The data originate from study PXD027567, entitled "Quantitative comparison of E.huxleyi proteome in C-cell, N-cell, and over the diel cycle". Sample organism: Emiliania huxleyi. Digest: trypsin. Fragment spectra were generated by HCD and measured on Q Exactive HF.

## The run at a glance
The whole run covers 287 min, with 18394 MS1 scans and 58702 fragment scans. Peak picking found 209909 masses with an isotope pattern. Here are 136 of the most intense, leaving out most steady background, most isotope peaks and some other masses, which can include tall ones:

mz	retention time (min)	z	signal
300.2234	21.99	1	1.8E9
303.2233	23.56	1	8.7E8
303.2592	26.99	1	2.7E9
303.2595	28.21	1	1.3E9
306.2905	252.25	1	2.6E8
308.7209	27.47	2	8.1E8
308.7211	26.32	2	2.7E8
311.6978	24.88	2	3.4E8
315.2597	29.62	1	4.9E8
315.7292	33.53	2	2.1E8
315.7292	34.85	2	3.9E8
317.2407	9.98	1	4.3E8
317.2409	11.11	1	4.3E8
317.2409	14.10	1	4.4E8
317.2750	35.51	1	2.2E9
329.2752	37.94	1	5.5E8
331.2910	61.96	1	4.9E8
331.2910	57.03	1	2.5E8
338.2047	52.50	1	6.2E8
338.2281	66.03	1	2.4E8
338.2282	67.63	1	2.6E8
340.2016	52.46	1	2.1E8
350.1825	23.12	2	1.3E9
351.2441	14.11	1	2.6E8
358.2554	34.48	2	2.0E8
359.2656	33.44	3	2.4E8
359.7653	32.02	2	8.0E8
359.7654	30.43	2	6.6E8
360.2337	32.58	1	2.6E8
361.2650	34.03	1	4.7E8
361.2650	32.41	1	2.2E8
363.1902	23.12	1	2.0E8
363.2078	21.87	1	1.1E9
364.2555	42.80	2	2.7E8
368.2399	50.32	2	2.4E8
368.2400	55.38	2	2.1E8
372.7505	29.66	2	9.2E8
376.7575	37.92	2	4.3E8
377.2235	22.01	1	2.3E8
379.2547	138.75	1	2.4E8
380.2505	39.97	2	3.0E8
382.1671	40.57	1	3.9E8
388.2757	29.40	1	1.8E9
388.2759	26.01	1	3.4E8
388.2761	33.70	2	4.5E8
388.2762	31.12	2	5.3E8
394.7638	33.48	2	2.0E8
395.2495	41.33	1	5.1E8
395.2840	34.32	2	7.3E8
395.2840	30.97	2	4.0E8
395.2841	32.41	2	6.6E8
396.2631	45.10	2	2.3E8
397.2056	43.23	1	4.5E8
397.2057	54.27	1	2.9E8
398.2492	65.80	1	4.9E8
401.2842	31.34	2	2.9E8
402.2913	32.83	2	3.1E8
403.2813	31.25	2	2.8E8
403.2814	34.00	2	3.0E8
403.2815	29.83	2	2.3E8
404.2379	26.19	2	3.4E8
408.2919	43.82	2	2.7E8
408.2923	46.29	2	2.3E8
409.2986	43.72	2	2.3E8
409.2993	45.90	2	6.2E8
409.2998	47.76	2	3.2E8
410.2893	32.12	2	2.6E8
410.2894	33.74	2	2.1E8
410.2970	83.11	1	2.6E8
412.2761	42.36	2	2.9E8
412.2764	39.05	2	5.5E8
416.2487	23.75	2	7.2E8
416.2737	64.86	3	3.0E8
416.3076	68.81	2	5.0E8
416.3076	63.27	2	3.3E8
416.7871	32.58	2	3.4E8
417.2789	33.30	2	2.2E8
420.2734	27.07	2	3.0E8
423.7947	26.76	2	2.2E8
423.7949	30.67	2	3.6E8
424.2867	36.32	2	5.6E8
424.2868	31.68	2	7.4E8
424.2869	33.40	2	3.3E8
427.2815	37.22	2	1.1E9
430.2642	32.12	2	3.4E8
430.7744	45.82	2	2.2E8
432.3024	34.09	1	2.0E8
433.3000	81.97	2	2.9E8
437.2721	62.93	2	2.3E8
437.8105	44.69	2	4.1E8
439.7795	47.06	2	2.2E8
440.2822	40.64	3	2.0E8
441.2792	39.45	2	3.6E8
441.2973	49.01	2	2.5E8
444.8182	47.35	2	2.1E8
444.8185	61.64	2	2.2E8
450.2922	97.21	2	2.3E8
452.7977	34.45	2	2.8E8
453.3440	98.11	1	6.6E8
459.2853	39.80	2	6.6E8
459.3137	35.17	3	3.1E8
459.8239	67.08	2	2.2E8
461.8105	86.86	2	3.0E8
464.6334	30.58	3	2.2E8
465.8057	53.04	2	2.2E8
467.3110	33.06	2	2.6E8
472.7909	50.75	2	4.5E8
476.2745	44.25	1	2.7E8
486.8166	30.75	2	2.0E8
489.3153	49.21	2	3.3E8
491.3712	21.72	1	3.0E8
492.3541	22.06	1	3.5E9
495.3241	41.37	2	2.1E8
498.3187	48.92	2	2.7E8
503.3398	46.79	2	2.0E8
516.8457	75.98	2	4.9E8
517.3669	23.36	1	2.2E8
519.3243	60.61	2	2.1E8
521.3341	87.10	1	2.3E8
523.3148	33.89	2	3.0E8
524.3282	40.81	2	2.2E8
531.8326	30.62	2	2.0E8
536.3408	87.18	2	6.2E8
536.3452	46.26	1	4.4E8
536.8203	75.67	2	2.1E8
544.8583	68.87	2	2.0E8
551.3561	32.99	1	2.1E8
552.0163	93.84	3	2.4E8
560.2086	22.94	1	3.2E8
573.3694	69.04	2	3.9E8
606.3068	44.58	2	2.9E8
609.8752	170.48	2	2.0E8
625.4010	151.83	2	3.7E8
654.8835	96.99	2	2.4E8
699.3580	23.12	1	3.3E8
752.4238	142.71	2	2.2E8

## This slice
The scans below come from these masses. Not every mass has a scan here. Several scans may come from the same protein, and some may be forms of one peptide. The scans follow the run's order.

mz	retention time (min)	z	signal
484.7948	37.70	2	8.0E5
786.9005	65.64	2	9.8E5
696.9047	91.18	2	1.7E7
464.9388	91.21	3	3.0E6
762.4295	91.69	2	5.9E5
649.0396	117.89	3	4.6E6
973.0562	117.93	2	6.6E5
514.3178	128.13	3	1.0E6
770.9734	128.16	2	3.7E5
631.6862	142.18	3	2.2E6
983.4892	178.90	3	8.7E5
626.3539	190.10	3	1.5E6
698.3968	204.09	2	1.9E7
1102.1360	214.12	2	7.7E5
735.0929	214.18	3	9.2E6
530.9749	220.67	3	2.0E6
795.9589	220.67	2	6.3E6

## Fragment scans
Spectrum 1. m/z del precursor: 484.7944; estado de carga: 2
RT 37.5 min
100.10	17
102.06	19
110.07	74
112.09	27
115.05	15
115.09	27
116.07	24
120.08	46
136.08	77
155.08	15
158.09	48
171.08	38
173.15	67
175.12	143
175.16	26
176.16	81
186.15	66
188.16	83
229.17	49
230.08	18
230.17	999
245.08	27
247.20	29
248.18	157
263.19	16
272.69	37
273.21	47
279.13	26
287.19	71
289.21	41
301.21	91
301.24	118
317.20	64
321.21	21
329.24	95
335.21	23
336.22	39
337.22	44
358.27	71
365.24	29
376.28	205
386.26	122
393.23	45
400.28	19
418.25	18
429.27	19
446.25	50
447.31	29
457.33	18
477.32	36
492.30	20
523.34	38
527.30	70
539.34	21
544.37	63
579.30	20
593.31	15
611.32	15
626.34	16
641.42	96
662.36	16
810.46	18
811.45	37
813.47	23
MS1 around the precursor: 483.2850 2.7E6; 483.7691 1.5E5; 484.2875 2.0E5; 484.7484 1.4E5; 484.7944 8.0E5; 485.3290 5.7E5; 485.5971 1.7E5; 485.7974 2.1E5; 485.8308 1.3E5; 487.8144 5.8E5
Proposed peptide: unidentified

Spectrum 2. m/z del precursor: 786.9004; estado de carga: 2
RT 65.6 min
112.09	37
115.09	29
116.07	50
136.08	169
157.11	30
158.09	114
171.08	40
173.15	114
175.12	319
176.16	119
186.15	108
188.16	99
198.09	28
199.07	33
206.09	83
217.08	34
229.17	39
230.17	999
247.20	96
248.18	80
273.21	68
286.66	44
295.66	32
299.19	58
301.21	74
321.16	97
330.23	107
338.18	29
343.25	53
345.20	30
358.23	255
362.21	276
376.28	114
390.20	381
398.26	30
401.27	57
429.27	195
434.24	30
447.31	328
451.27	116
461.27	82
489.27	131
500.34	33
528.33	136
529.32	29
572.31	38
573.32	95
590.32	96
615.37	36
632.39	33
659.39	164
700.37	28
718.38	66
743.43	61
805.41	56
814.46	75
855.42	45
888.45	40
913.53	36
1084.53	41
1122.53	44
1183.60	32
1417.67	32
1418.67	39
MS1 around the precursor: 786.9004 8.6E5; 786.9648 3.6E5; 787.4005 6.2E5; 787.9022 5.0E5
Proposed peptide: [TMT6plex]-C[Carbamidomethyl]VTQSTSELYR
Confidence: confident
Source protein: V-type proton ATPase subunit (EHUX00137_LOCUS5099, A0A7S3W2B1)
Peak labels: 112.09 is imm(R-NH3), 136.08 is imm(Y), 157.11 is y1-H2O+, 158.09 is y1-NH3+, 175.12 is y1+, 230.17 is intact tag, 321.16 is y2-NH3+, 338.18 is y2+, 362.21 is a1+, 390.20 is b1+, 434.24 is y3-NH3+, 451.27 is y3+, 461.27 is a2+, 489.27 is b2+, 572.31 is b3-H2O+, 590.32 is b3+, 700.37 is b4-H2O+, 718.38 is b4+, 805.41 is b5+, 855.42 is y7+, 888.45 is b6-H2O+, 1084.53 is y9+, 1122.53 is b8+, 1183.60 is y10+

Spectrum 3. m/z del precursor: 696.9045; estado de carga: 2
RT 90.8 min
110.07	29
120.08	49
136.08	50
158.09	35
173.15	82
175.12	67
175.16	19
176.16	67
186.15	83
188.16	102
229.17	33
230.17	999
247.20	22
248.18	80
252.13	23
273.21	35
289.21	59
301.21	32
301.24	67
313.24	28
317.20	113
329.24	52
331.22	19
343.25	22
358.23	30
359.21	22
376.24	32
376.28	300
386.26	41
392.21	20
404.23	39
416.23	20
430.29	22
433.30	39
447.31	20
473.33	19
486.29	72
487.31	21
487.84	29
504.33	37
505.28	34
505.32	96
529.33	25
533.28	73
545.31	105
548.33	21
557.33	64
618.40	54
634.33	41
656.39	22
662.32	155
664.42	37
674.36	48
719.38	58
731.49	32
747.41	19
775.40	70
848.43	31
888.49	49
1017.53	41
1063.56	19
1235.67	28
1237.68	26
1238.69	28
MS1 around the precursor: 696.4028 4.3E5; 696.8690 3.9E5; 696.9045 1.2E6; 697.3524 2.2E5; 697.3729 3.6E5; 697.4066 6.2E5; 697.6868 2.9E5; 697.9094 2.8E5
Proposed peptide: [TMT6plex]-SSEELLEK[TMT6plex]
Confidence: confident
Source protein: V-type proton ATPase subunit (EHUX00137_LOCUS5099, A0A7S3W2B1)
Peak labels: 230.17 is intact tag, 289.21 is a1+, 317.20 is b1+, 376.24 is a2+, 376.28 is y1+, 404.23 is b2+, 486.29 is y6-H2O++, 487.31 is y2-H2O+, 505.28 is a3+, 505.32 is y2+, 533.28 is b3+, 618.40 is y3+, 634.33 is a4+, 662.32 is b4+, 731.49 is y4+, 747.41 is a5+, 775.40 is b5+, 888.49 is b6+, 1017.53 is b7+

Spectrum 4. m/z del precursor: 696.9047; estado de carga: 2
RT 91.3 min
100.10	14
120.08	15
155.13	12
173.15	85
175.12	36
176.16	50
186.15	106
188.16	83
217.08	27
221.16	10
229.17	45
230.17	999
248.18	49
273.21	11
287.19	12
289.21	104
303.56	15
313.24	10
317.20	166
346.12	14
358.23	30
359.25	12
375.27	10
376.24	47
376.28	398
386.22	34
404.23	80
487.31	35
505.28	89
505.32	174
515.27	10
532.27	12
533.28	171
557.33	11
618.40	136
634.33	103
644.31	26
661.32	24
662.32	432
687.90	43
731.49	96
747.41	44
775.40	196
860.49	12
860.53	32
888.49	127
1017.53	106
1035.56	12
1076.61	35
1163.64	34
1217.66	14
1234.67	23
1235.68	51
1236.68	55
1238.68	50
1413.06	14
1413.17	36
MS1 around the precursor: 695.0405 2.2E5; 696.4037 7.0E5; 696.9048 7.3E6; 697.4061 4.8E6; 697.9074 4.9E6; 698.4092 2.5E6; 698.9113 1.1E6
The same precursor as scan 3. The peaks in common include that scan's b4+, b5+, b6+, b7+, y1+, y2+, y3+ and y4+.
Proposed peptide: [TMT6plex]-SSEELLEK[TMT6plex]
Confidence: confident
Source protein: V-type proton ATPase subunit (EHUX00137_LOCUS5099, A0A7S3W2B1)
Peak labels: 217.08 is internal-SE, 230.17 is intact tag, 289.21 is a1+, 317.20 is b1+, 346.12 is internal-SEE, 359.25 is y1-NH3+, 376.24 is a2+, 376.28 is y1+, 386.22 is b2-H2O+, 404.23 is b2+, 487.31 is y2-H2O+, 505.28 is a3+, 505.32 is y2+, 515.27 is b3-H2O+, 533.28 is b3+, 618.40 is y3+, 634.33 is a4+, 644.31 is b4-H2O+, 662.32 is b4+, 687.90 is p-H2O++, 731.49 is y4+, 747.41 is a5+, 775.40 is b5+, 860.49 is a6+, 860.53 is y5+, 888.49 is b6+, 1017.53 is b7+, 1076.61 is y7+

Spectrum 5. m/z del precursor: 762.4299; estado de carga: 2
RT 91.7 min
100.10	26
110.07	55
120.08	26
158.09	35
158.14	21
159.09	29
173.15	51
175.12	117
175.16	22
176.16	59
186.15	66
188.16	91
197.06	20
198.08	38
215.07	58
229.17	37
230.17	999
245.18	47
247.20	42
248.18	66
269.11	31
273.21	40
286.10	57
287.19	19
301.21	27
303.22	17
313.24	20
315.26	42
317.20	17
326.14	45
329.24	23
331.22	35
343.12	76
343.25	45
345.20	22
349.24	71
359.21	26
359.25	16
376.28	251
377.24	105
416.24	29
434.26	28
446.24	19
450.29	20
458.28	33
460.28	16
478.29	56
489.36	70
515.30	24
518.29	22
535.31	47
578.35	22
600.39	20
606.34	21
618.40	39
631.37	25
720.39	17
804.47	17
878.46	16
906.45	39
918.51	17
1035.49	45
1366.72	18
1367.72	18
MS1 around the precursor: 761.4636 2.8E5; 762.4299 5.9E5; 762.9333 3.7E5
Proposed peptide: [TMT6plex]-FTGANGEEIK[TMT6plex]
Confidence: confident
Source protein: S-(hydroxymethyl)glutathione dehydrogenase (EHUX00137_LOCUS25410, A0A6V2SNX7)
Peak labels: 120.08 is imm(F), 230.17 is intact tag, 349.24 is a1+, 359.25 is y1-NH3+, 376.28 is y1+, 377.24 is b1+, 450.29 is a2+, 460.28 is b2-H2O+, 478.29 is b2+, 489.36 is y2+, 535.31 is b3+, 578.35 is a4+, 600.39 is y3-H2O+, 606.34 is b4+, 618.40 is y3+, 720.39 is b5+, 804.47 is y5+, 878.46 is a7+, 906.45 is b7+, 918.51 is y6+, 1035.49 is b8+

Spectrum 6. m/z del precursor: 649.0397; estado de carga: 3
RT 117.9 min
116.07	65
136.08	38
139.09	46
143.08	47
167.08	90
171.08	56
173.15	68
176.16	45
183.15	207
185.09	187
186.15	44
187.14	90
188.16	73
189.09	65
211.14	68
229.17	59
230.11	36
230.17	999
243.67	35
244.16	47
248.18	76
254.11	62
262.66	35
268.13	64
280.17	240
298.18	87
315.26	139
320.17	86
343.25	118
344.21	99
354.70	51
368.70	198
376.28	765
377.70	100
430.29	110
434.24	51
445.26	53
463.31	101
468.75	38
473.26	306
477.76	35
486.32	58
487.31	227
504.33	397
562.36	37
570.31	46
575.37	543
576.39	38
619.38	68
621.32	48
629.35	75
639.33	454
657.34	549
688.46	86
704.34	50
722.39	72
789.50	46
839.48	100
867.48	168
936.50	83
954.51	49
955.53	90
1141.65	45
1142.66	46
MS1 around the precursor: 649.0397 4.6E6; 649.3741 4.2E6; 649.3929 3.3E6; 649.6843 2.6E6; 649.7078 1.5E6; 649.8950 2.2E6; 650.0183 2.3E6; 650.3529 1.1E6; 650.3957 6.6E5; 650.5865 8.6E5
Proposed peptide: [TMT6plex]-NEPSPISTTTLAQK[TMT6plex]
Confidence: confident
Source protein: V-type proton ATPase subunit (EHUX00137_LOCUS5099, A0A7S3W2B1)
Peak labels: 167.08 is internal-PS-H2O, 171.08 is internal-ST-H2O, 183.15 is internal-PI-CO, 185.09 is internal-PS, 189.09 is internal-ST, 211.14 is internal-PI, 230.17 is intact tag, 244.16 is y2-NH3++, 280.17 is internal-SPI-H2O, 298.18 is internal-SPI, 344.21 is b1+, 376.28 is y1+, 445.26 is a2+, 473.26 is b2+, 486.32 is y2-H2O+, 487.31 is y2-NH3+, 504.33 is y2+, 570.31 is b3+, 575.37 is y3+, 629.35 is a4+, 639.33 is b4-H2O+, 657.34 is b4+, 688.46 is y4+, 789.50 is y5+, 839.48 is a6+, 867.48 is b6+, 936.50 is b7-H2O+, 954.51 is b7+

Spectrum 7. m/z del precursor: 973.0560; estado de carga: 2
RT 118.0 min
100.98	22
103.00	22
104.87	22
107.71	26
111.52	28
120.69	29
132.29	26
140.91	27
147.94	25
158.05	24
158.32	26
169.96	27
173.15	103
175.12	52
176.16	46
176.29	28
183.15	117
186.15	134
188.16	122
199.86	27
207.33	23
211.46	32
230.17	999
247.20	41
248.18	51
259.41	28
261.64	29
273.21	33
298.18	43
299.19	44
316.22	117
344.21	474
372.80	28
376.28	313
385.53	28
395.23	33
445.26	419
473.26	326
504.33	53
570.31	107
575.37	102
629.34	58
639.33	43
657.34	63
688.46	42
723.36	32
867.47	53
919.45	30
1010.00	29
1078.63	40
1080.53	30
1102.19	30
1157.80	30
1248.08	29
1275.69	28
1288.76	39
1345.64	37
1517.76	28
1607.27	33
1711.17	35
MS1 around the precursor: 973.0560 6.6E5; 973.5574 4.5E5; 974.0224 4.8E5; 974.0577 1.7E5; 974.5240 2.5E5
The same neutral mass as scan 6, at another charge and at about the same time. Shared peaks include scan 6's b2+, b3+, b4+, b6+, y1+, y2+, y3+ and y4+.
Proposed peptide: [TMT6plex]-NEPSPISTTTLAQK[TMT6plex]
Confidence: confident
Source protein: V-type proton ATPase subunit (EHUX00137_LOCUS5099, A0A7S3W2B1)
Peak labels: 230.17 is intact tag, 298.18 is internal-SPI, 316.22 is a1+, 344.21 is b1+, 376.28 is y1+, 395.23 is internal-PSPI, 445.26 is a2+, 473.26 is b2+, 504.33 is y2+, 570.31 is b3+, 575.37 is y3+, 629.34 is a4+, 639.33 is b4-H2O+, 657.34 is b4+, 688.46 is y4+, 867.47 is b6+, 1078.63 is y8+, 1288.76 is y10+

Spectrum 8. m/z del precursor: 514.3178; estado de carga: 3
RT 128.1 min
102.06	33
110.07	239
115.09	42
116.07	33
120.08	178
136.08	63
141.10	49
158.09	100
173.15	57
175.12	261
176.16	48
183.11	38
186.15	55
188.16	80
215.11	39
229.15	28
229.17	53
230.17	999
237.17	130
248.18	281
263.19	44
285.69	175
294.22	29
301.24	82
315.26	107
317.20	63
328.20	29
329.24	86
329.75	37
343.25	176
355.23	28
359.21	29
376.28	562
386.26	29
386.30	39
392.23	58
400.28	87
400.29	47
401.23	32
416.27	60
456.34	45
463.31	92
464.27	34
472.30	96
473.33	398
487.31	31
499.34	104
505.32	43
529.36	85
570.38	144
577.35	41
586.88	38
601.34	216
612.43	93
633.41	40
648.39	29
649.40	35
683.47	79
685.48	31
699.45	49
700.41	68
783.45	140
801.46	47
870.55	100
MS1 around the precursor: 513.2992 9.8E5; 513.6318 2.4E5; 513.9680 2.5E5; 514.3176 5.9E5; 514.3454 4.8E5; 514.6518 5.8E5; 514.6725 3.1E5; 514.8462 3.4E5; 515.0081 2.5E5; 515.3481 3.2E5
Proposed peptide: [TMT6plex]-IEEVTVAPPK[TMT6plex]
Confidence: confident
Source protein: S-(hydroxymethyl)glutathione dehydrogenase (EHUX00137_LOCUS25410, A0A6V2SNX7)
Peak labels: 102.06 is imm(E), 230.17 is intact tag, 237.17 is y2++, 285.69 is y3++, 315.26 is a1+, 343.25 is b1+, 376.28 is y1+, 472.30 is b2+, 473.33 is y2+, 570.38 is y3+, 601.34 is b3+, 700.41 is b4+, 783.45 is b5-H2O+, 801.46 is b5+

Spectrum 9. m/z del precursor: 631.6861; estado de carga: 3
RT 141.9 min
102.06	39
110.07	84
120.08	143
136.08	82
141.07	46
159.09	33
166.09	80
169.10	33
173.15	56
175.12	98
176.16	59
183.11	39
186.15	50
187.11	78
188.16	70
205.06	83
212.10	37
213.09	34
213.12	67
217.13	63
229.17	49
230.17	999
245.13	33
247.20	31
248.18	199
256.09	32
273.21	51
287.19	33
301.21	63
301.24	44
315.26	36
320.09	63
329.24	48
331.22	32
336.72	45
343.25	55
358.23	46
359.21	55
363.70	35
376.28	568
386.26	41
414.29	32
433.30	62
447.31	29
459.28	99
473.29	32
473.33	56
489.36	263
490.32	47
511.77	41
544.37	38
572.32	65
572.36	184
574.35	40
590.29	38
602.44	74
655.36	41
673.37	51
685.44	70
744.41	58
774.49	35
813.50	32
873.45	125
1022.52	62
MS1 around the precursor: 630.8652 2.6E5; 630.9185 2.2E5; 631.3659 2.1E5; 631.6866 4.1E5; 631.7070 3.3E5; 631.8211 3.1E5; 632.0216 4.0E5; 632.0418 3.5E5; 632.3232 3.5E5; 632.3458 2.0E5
Proposed peptide: [TMT6plex]-VGGETAEVM[Oxidation]GDILK[TMT6plex]
Confidence: confident
Source protein: V-type proton ATPase subunit (EHUX00137_LOCUS5099, A0A7S3W2B1)
Peak labels: 102.06 is imm(E), 230.17 is intact tag, 301.24 is a1+, 320.09 is internal-M[Oxidation]GD, 329.24 is b1+, 376.28 is y1+, 386.26 is b2+, 489.36 is y2+, 572.32 is b4+, 602.44 is y3+, 655.36 is b5-H2O+, 673.37 is b5+, 744.41 is b6+, 774.49 is y5+, 873.45 is b7+

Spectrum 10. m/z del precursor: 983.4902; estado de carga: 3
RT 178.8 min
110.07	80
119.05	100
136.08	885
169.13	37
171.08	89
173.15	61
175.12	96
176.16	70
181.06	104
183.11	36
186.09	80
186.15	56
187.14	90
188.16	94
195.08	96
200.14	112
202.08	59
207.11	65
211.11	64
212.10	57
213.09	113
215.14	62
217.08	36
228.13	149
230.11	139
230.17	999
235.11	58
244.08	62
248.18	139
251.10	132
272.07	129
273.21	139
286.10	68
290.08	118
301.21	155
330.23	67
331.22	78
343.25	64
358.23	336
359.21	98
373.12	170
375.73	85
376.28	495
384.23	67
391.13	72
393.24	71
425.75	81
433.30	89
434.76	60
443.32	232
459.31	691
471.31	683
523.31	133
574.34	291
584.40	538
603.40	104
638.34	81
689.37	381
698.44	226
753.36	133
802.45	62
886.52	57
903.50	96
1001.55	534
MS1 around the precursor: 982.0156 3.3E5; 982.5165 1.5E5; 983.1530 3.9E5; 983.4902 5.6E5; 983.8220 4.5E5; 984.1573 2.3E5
Proposed peptide: [TMT6plex]-AGILNSTDYANLTQC[Carbamidomethyl]ETIDDM[Oxidation]K[TMT6plex] at M+1
Confidence: confident
Source protein: V-type proton ATPase subunit (EHUX00137_LOCUS5099, A0A7S3W2B1)
Peak labels: 136.08 is imm(Y), 186.09 is internal-AN, 187.14 is internal-LT-CO, 200.14 is internal-LN-CO, 202.08 is internal-NS, 207.11 is internal-YA-CO, 212.10 is internal-TQ-H2O, 215.14 is internal-LT, 217.08 is internal-TD, 228.13 is internal-LN, 230.11 is internal-TQ, 230.17 is intact tag, 235.11 is internal-YA, 272.07 is internal-C[Carbamidomethyl]E-H2O, 273.21 is a1+, 290.08 is internal-C[Carbamidomethyl]E, 301.21 is b1+, 330.23 is a2+, 358.23 is b2+, 373.12 is internal-C[Carbamidomethyl]ET-H2O, 376.28 is y1+, 391.13 is internal-C[Carbamidomethyl]ET, 443.32 is a3+, 459.31 is y2-CH4SO+, 471.31 is b3+, 523.31 is y2+, 574.34 is y3-CH4SO+, 584.40 is b4+, 638.34 is y3+, 689.37 is y4-CH4SO+, 698.44 is b5+, 753.36 is y4+, 802.45 is y5-CH4SO+, 886.52 is b7+, 903.50 is y6-CH4SO+, 1001.55 is b8+

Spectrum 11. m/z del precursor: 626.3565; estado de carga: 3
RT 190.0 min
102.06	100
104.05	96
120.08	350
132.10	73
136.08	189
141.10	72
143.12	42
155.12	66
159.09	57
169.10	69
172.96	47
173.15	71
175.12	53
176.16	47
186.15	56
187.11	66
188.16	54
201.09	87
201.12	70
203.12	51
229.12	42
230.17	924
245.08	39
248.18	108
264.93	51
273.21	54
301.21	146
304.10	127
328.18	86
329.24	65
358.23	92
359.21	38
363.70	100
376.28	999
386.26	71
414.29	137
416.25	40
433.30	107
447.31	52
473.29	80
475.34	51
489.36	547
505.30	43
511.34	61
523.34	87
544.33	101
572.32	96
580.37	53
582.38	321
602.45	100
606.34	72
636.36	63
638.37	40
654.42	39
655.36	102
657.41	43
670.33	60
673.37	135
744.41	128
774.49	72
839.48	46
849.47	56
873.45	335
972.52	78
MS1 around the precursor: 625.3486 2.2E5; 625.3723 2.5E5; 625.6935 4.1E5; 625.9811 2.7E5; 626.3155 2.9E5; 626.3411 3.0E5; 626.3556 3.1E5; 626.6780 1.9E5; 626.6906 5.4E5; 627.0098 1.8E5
Relative to scan 9, this peptide measures about 15.99 Da lighter. Shared peaks include that scan's b4+, b5+, b6+, b7+, y1+, y2+, y3+ and y5+.
Proposed peptide: [TMT6plex]-VGGETAEVMGDILK[TMT6plex]
Confidence: confident
Source protein: V-type proton ATPase subunit (EHUX00137_LOCUS5099, A0A7S3W2B1)
Peak labels: 102.06 is imm(E), 104.05 is imm(M), 230.17 is intact tag, 304.10 is internal-MGD, 329.24 is b1+, 376.28 is y1+, 386.26 is b2+, 489.36 is y2+, 544.33 is a4+, 572.32 is b4+, 602.45 is y3+, 655.36 is b5-H2O+, 673.37 is b5+, 744.41 is b6+, 774.49 is y5+, 873.45 is b7+, 972.52 is b8+

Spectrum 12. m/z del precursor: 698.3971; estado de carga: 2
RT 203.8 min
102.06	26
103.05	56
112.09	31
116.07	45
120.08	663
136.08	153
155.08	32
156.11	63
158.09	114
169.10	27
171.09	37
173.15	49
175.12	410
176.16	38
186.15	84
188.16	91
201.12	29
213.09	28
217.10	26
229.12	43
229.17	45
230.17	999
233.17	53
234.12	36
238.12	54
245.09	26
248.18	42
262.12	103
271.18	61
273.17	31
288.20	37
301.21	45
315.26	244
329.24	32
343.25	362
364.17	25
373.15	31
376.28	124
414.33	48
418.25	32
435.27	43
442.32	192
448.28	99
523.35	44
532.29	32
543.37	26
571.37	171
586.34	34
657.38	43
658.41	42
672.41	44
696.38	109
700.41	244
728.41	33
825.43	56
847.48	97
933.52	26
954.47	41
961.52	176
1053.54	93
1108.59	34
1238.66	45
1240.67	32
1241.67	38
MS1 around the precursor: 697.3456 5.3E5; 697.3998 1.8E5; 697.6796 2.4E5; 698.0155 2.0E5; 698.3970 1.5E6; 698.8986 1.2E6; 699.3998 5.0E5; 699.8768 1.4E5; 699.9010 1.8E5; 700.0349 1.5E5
Proposed peptide: [TMT6plex]-LVEEFNFLR
Confidence: confident
Source protein: V-type proton ATPase subunit (EHUX00137_LOCUS5099, A0A7S3W2B1)
Peak labels: 102.06 is imm(E), 112.09 is imm(R-NH3), 120.08 is imm(F), 158.09 is y1-NH3+, 175.12 is y1+, 201.12 is internal-VE-CO, 229.12 is internal-VE, 230.17 is intact tag, 234.12 is internal-FN-CO, 262.12 is internal-FN, 271.18 is y2-NH3+, 288.20 is y2+, 315.26 is a1+, 343.25 is b1+, 414.33 is a2+, 418.25 is y3-NH3+, 435.27 is y3+, 442.32 is b2+, 532.29 is y4-NH3+, 543.37 is a3+, 571.37 is b3+, 672.41 is a4+, 696.38 is y5+, 700.41 is b4+, 825.43 is y6+, 847.48 is b5+, 933.52 is a6+, 954.47 is y7+, 961.52 is b6+, 1053.54 is y8+, 1108.59 is b7+

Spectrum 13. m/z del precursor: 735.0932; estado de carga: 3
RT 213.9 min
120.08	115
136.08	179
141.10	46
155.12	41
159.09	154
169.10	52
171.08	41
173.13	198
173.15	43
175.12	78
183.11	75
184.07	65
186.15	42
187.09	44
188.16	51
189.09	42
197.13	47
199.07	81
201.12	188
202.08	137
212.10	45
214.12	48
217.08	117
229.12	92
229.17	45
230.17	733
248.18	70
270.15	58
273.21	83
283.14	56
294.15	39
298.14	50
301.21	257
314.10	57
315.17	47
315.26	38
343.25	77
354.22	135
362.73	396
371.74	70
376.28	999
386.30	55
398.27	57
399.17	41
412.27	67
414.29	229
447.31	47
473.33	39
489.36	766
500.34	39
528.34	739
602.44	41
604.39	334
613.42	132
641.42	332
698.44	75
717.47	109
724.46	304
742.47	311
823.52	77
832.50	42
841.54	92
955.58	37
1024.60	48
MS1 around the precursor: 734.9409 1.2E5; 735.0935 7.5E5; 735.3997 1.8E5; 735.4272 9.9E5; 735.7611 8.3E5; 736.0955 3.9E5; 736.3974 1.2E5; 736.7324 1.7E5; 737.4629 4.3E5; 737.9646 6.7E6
Proposed peptide: [TMT6plex]-AINITVNSLDTDLDLK[TMT6plex]
Confidence: confident
Source protein: V-type proton ATPase subunit (EHUX00137_LOCUS5099, A0A7S3W2B1)
Peak labels: 173.13 is internal-TV-CO, 183.11 is internal-TV-H2O, 184.07 is internal-NS-H2O, 189.09 is internal-DT-CO, 199.07 is internal-DT-H2O, 201.12 is internal-TV, 202.08 is internal-NS, 214.12 is internal-VN, 217.08 is internal-DT, 229.12 is internal-LD, 230.17 is intact tag, 273.21 is a1+, 301.21 is b1+, 315.17 is internal-TVN, 376.28 is y1+, 386.30 is a2+, 414.29 is b2+, 489.36 is y2+, 500.34 is a3+, 528.34 is b3+, 604.39 is y3+, 613.42 is a4+, 641.42 is b4+, 717.47 is y4+, 724.46 is b5-H2O+, 742.47 is b5+, 823.52 is b6-H2O+, 832.50 is y5+, 841.54 is b6+, 955.58 is b7+, 1024.60 is b8-H2O+

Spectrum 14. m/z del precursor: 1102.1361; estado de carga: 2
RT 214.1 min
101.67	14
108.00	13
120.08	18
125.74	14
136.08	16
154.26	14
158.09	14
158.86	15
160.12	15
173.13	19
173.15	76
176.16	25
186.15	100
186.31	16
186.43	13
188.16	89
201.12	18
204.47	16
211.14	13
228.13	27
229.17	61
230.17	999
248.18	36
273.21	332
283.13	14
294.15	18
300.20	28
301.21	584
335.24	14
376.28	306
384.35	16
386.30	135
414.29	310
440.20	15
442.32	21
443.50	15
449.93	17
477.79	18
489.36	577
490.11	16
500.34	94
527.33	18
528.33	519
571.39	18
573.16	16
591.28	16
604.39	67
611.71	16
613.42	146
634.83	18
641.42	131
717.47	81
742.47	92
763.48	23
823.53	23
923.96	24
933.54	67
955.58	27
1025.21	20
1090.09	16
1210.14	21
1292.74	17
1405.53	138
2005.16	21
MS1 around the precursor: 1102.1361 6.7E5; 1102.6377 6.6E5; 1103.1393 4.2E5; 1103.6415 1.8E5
Same neutral mass as scan 13, in a different charge state and at about the same time. Shared peaks include that scan's b3+, b4+, b5+, b7+, y1+, y2+, y3+ and y4+.
Proposed peptide: [TMT6plex]-AINITVNSLDTDLDLK[TMT6plex]
Confidence: confident
Source protein: V-type proton ATPase subunit (EHUX00137_LOCUS5099, A0A7S3W2B1)
Peak labels: 173.13 is internal-TV-CO, 201.12 is internal-TV, 228.13 is internal-IN, 230.17 is intact tag, 273.21 is a1+, 301.21 is b1+, 376.28 is y1+, 386.30 is a2+, 414.29 is b2+, 489.36 is y2+, 500.34 is a3+, 528.33 is b3+, 604.39 is y3+, 613.42 is a4+, 641.42 is b4+, 717.47 is y4+, 742.47 is b5+, 823.53 is b6-H2O+, 933.54 is y6+, 955.58 is b7+

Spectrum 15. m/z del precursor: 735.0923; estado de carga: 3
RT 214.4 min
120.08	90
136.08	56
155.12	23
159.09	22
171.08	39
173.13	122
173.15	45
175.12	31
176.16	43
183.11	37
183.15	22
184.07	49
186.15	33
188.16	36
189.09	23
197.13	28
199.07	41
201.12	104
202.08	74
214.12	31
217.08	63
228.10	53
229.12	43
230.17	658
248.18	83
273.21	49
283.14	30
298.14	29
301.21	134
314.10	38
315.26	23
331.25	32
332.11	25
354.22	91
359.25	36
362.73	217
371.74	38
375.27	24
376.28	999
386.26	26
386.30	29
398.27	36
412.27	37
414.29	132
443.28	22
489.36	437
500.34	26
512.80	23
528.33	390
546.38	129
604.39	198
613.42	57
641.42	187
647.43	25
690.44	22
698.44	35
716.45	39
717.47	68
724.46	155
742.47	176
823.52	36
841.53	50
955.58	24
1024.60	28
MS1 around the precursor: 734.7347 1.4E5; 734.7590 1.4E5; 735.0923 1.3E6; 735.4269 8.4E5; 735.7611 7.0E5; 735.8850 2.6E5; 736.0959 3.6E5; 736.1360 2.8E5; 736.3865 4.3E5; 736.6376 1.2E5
Same neutral mass as scan 14, in a different charge state and at about the same time. Shared peaks include that scan's b3+, b4+, b5+, b7+, y1+, y2+, y3+ and y4+.
Proposed peptide: [TMT6plex]-AINITVNSLDTDLDLK[TMT6plex]
Confidence: confident
Source protein: V-type proton ATPase subunit (EHUX00137_LOCUS5099, A0A7S3W2B1)
Peak labels: 173.13 is internal-TV-CO, 183.11 is internal-TV-H2O, 184.07 is internal-NS-H2O, 189.09 is internal-DT-CO, 199.07 is internal-DT-H2O, 201.12 is internal-TV, 202.08 is internal-NS, 214.12 is internal-VN, 217.08 is internal-DT, 229.12 is internal-LD, 230.17 is intact tag, 273.21 is a1+, 301.21 is b1+, 314.10 is internal-DTD-H2O, 332.11 is internal-DTD, 359.25 is y1-NH3+, 376.28 is y1+, 386.30 is a2+, 414.29 is b2+, 489.36 is y2+, 500.34 is a3+, 528.33 is b3+, 604.39 is y3+, 613.42 is a4+, 641.42 is b4+, 717.47 is y4+, 724.46 is b5-H2O+, 742.47 is b5+, 823.52 is b6-H2O+, 841.53 is b6+, 955.58 is b7+, 1024.60 is b8-H2O+

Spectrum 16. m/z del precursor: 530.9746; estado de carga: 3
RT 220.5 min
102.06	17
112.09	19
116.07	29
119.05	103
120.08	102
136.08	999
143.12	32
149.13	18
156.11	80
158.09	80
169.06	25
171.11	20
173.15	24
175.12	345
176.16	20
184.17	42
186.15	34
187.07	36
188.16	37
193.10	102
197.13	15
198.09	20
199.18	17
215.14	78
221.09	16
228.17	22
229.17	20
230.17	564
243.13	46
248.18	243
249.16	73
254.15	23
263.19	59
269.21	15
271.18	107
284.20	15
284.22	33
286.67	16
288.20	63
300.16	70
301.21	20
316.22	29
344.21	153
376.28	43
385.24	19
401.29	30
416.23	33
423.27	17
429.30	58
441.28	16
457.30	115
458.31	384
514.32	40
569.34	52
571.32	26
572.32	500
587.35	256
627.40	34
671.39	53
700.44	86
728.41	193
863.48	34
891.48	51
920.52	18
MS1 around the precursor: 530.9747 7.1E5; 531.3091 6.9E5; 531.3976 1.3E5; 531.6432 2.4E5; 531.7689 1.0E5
Proposed peptide: [TMT6plex]-NIDVGYLEGLLR
Confidence: confident
Source protein: V-type proton ATPase subunit (EHUX00137_LOCUS5099, A0A7S3W2B1)
Peak labels: 102.06 is imm(E), 112.09 is imm(R-NH3), 136.08 is imm(Y), 143.12 is internal-GL-CO, 158.09 is y1-NH3+, 169.06 is internal-EG-H2O, 171.11 is internal-GL, 175.12 is y1+, 187.07 is internal-EG, 193.10 is internal-GY-CO, 215.14 is internal-LE-CO, 221.09 is internal-GY, 230.17 is intact tag, 243.13 is internal-LE, 271.18 is y2-NH3+, 284.20 is internal-GLL, 288.20 is y2+, 300.16 is internal-LEG, 316.22 is a1+, 344.21 is b1+, 401.29 is y3+, 429.30 is a2+, 441.28 is y4-NH3+, 457.30 is b2+, 458.31 is y4+, 569.34 is y5-H2O+, 572.32 is b3+, 587.35 is y5+, 671.39 is b4+, 700.44 is y6+, 728.41 is b5+, 863.48 is a6+, 891.48 is b6+, 920.52 is y8+

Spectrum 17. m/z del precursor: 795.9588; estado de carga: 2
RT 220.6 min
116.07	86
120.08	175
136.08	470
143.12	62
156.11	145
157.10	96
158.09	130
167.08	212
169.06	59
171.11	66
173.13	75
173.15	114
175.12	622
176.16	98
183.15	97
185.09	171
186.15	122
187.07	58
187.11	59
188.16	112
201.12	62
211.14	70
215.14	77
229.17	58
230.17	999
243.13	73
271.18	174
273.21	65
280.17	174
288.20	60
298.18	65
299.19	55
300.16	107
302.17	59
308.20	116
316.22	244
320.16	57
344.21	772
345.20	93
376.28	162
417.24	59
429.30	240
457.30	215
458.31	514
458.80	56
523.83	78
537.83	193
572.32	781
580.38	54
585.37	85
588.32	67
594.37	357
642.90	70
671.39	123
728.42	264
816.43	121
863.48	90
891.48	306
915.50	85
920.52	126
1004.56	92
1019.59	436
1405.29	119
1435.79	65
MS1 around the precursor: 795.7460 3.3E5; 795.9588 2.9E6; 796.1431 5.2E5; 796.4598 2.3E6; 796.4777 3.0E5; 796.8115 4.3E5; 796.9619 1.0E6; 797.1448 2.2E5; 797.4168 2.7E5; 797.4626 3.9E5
The same neutral mass as scan 16, in a different charge state and at about the same time. Recurring here: scan 16's b3+, b4+, b5+, b6+, y1+, y2+, y4+ and y8+.
Proposed peptide: [TMT6plex]-NIDVGYLEGLLR
Confidence: confident
Source protein: V-type proton ATPase subunit (EHUX00137_LOCUS5099, A0A7S3W2B1)
Peak labels: 136.08 is imm(Y), 143.12 is internal-GL-CO, 157.10 is internal-VG, 158.09 is y1-NH3+, 169.06 is internal-EG-H2O, 171.11 is internal-GL, 175.12 is y1+, 187.07 is internal-EG, 215.14 is internal-LE-CO, 230.17 is intact tag, 243.13 is internal-LE, 271.18 is y2-NH3+, 288.20 is y2+, 300.16 is internal-LEG, 316.22 is a1+, 320.16 is internal-VGY, 344.21 is b1+, 429.30 is a2+, 457.30 is b2+, 458.31 is y4+, 572.32 is b3+, 671.39 is b4+, 728.42 is b5+, 863.48 is a6+, 891.48 is b6+, 920.52 is y8+, 1004.56 is b7+, 1019.59 is y9+

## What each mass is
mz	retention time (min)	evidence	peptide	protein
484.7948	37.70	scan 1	no label	-
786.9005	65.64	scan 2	[TMT6plex]-C[Carbamidomethyl]VTQSTSELYR	V-type proton ATPase subunit (A0A7S3W2B1)
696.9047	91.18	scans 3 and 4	[TMT6plex]-SSEELLEK[TMT6plex]	V-type proton ATPase subunit (A0A7S3W2B1)
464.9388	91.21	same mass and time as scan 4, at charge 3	[TMT6plex]-SSEELLEK[TMT6plex]	V-type proton ATPase subunit (A0A7S3W2B1)
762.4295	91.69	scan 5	[TMT6plex]-FTGANGEEIK[TMT6plex]	S-(hydroxymethyl)glutathione dehydrogenase (A0A6V2SNX7)
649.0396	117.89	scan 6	[TMT6plex]-NEPSPISTTTLAQK[TMT6plex]	V-type proton ATPase subunit (A0A7S3W2B1)
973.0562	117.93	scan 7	[TMT6plex]-NEPSPISTTTLAQK[TMT6plex]	V-type proton ATPase subunit (A0A7S3W2B1)
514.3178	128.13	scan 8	[TMT6plex]-IEEVTVAPPK[TMT6plex]	S-(hydroxymethyl)glutathione dehydrogenase (A0A6V2SNX7)
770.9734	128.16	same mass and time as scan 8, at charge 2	[TMT6plex]-IEEVTVAPPK[TMT6plex]	S-(hydroxymethyl)glutathione dehydrogenase (A0A6V2SNX7)
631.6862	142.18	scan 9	[TMT6plex]-VGGETAEVM[Oxidation]GDILK[TMT6plex]	V-type proton ATPase subunit (A0A7S3W2B1)
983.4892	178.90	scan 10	[TMT6plex]-AGILNSTDYANLTQC[Carbamidomethyl]ETIDDM[Oxidation]K[TMT6plex] at M+1	V-type proton ATPase subunit (A0A7S3W2B1)
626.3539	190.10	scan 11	[TMT6plex]-VGGETAEVMGDILK[TMT6plex]	V-type proton ATPase subunit (A0A7S3W2B1)
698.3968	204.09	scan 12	[TMT6plex]-LVEEFNFLR	V-type proton ATPase subunit (A0A7S3W2B1)
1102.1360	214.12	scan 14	[TMT6plex]-AINITVNSLDTDLDLK[TMT6plex]	V-type proton ATPase subunit (A0A7S3W2B1)
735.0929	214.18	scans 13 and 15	[TMT6plex]-AINITVNSLDTDLDLK[TMT6plex]	V-type proton ATPase subunit (A0A7S3W2B1)
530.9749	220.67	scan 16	[TMT6plex]-NIDVGYLEGLLR	V-type proton ATPase subunit (A0A7S3W2B1)
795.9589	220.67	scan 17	[TMT6plex]-NIDVGYLEGLLR	V-type proton ATPase subunit (A0A7S3W2B1)

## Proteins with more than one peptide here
- Scans 2, 3, 4, 6, 7, 9, 10, 11, 12, 13, 14, 15, 16 and 17: 8 peptides of V-type proton ATPase subunit (EHUX00137_LOCUS5099, A0A7S3W2B1). These scans cover residues 34-45, 49-70, 84-97, 102-110, 145-152, 166-176, 224-237 and 244-259 of its 373 residues.
- Scans 5 and 8: 2 peptides of S-(hydroxymethyl)glutathione dehydrogenase (EHUX00137_LOCUS25410, A0A6V2SNX7). These scans cover residues 63-72 and 176-185 of its 422 residues.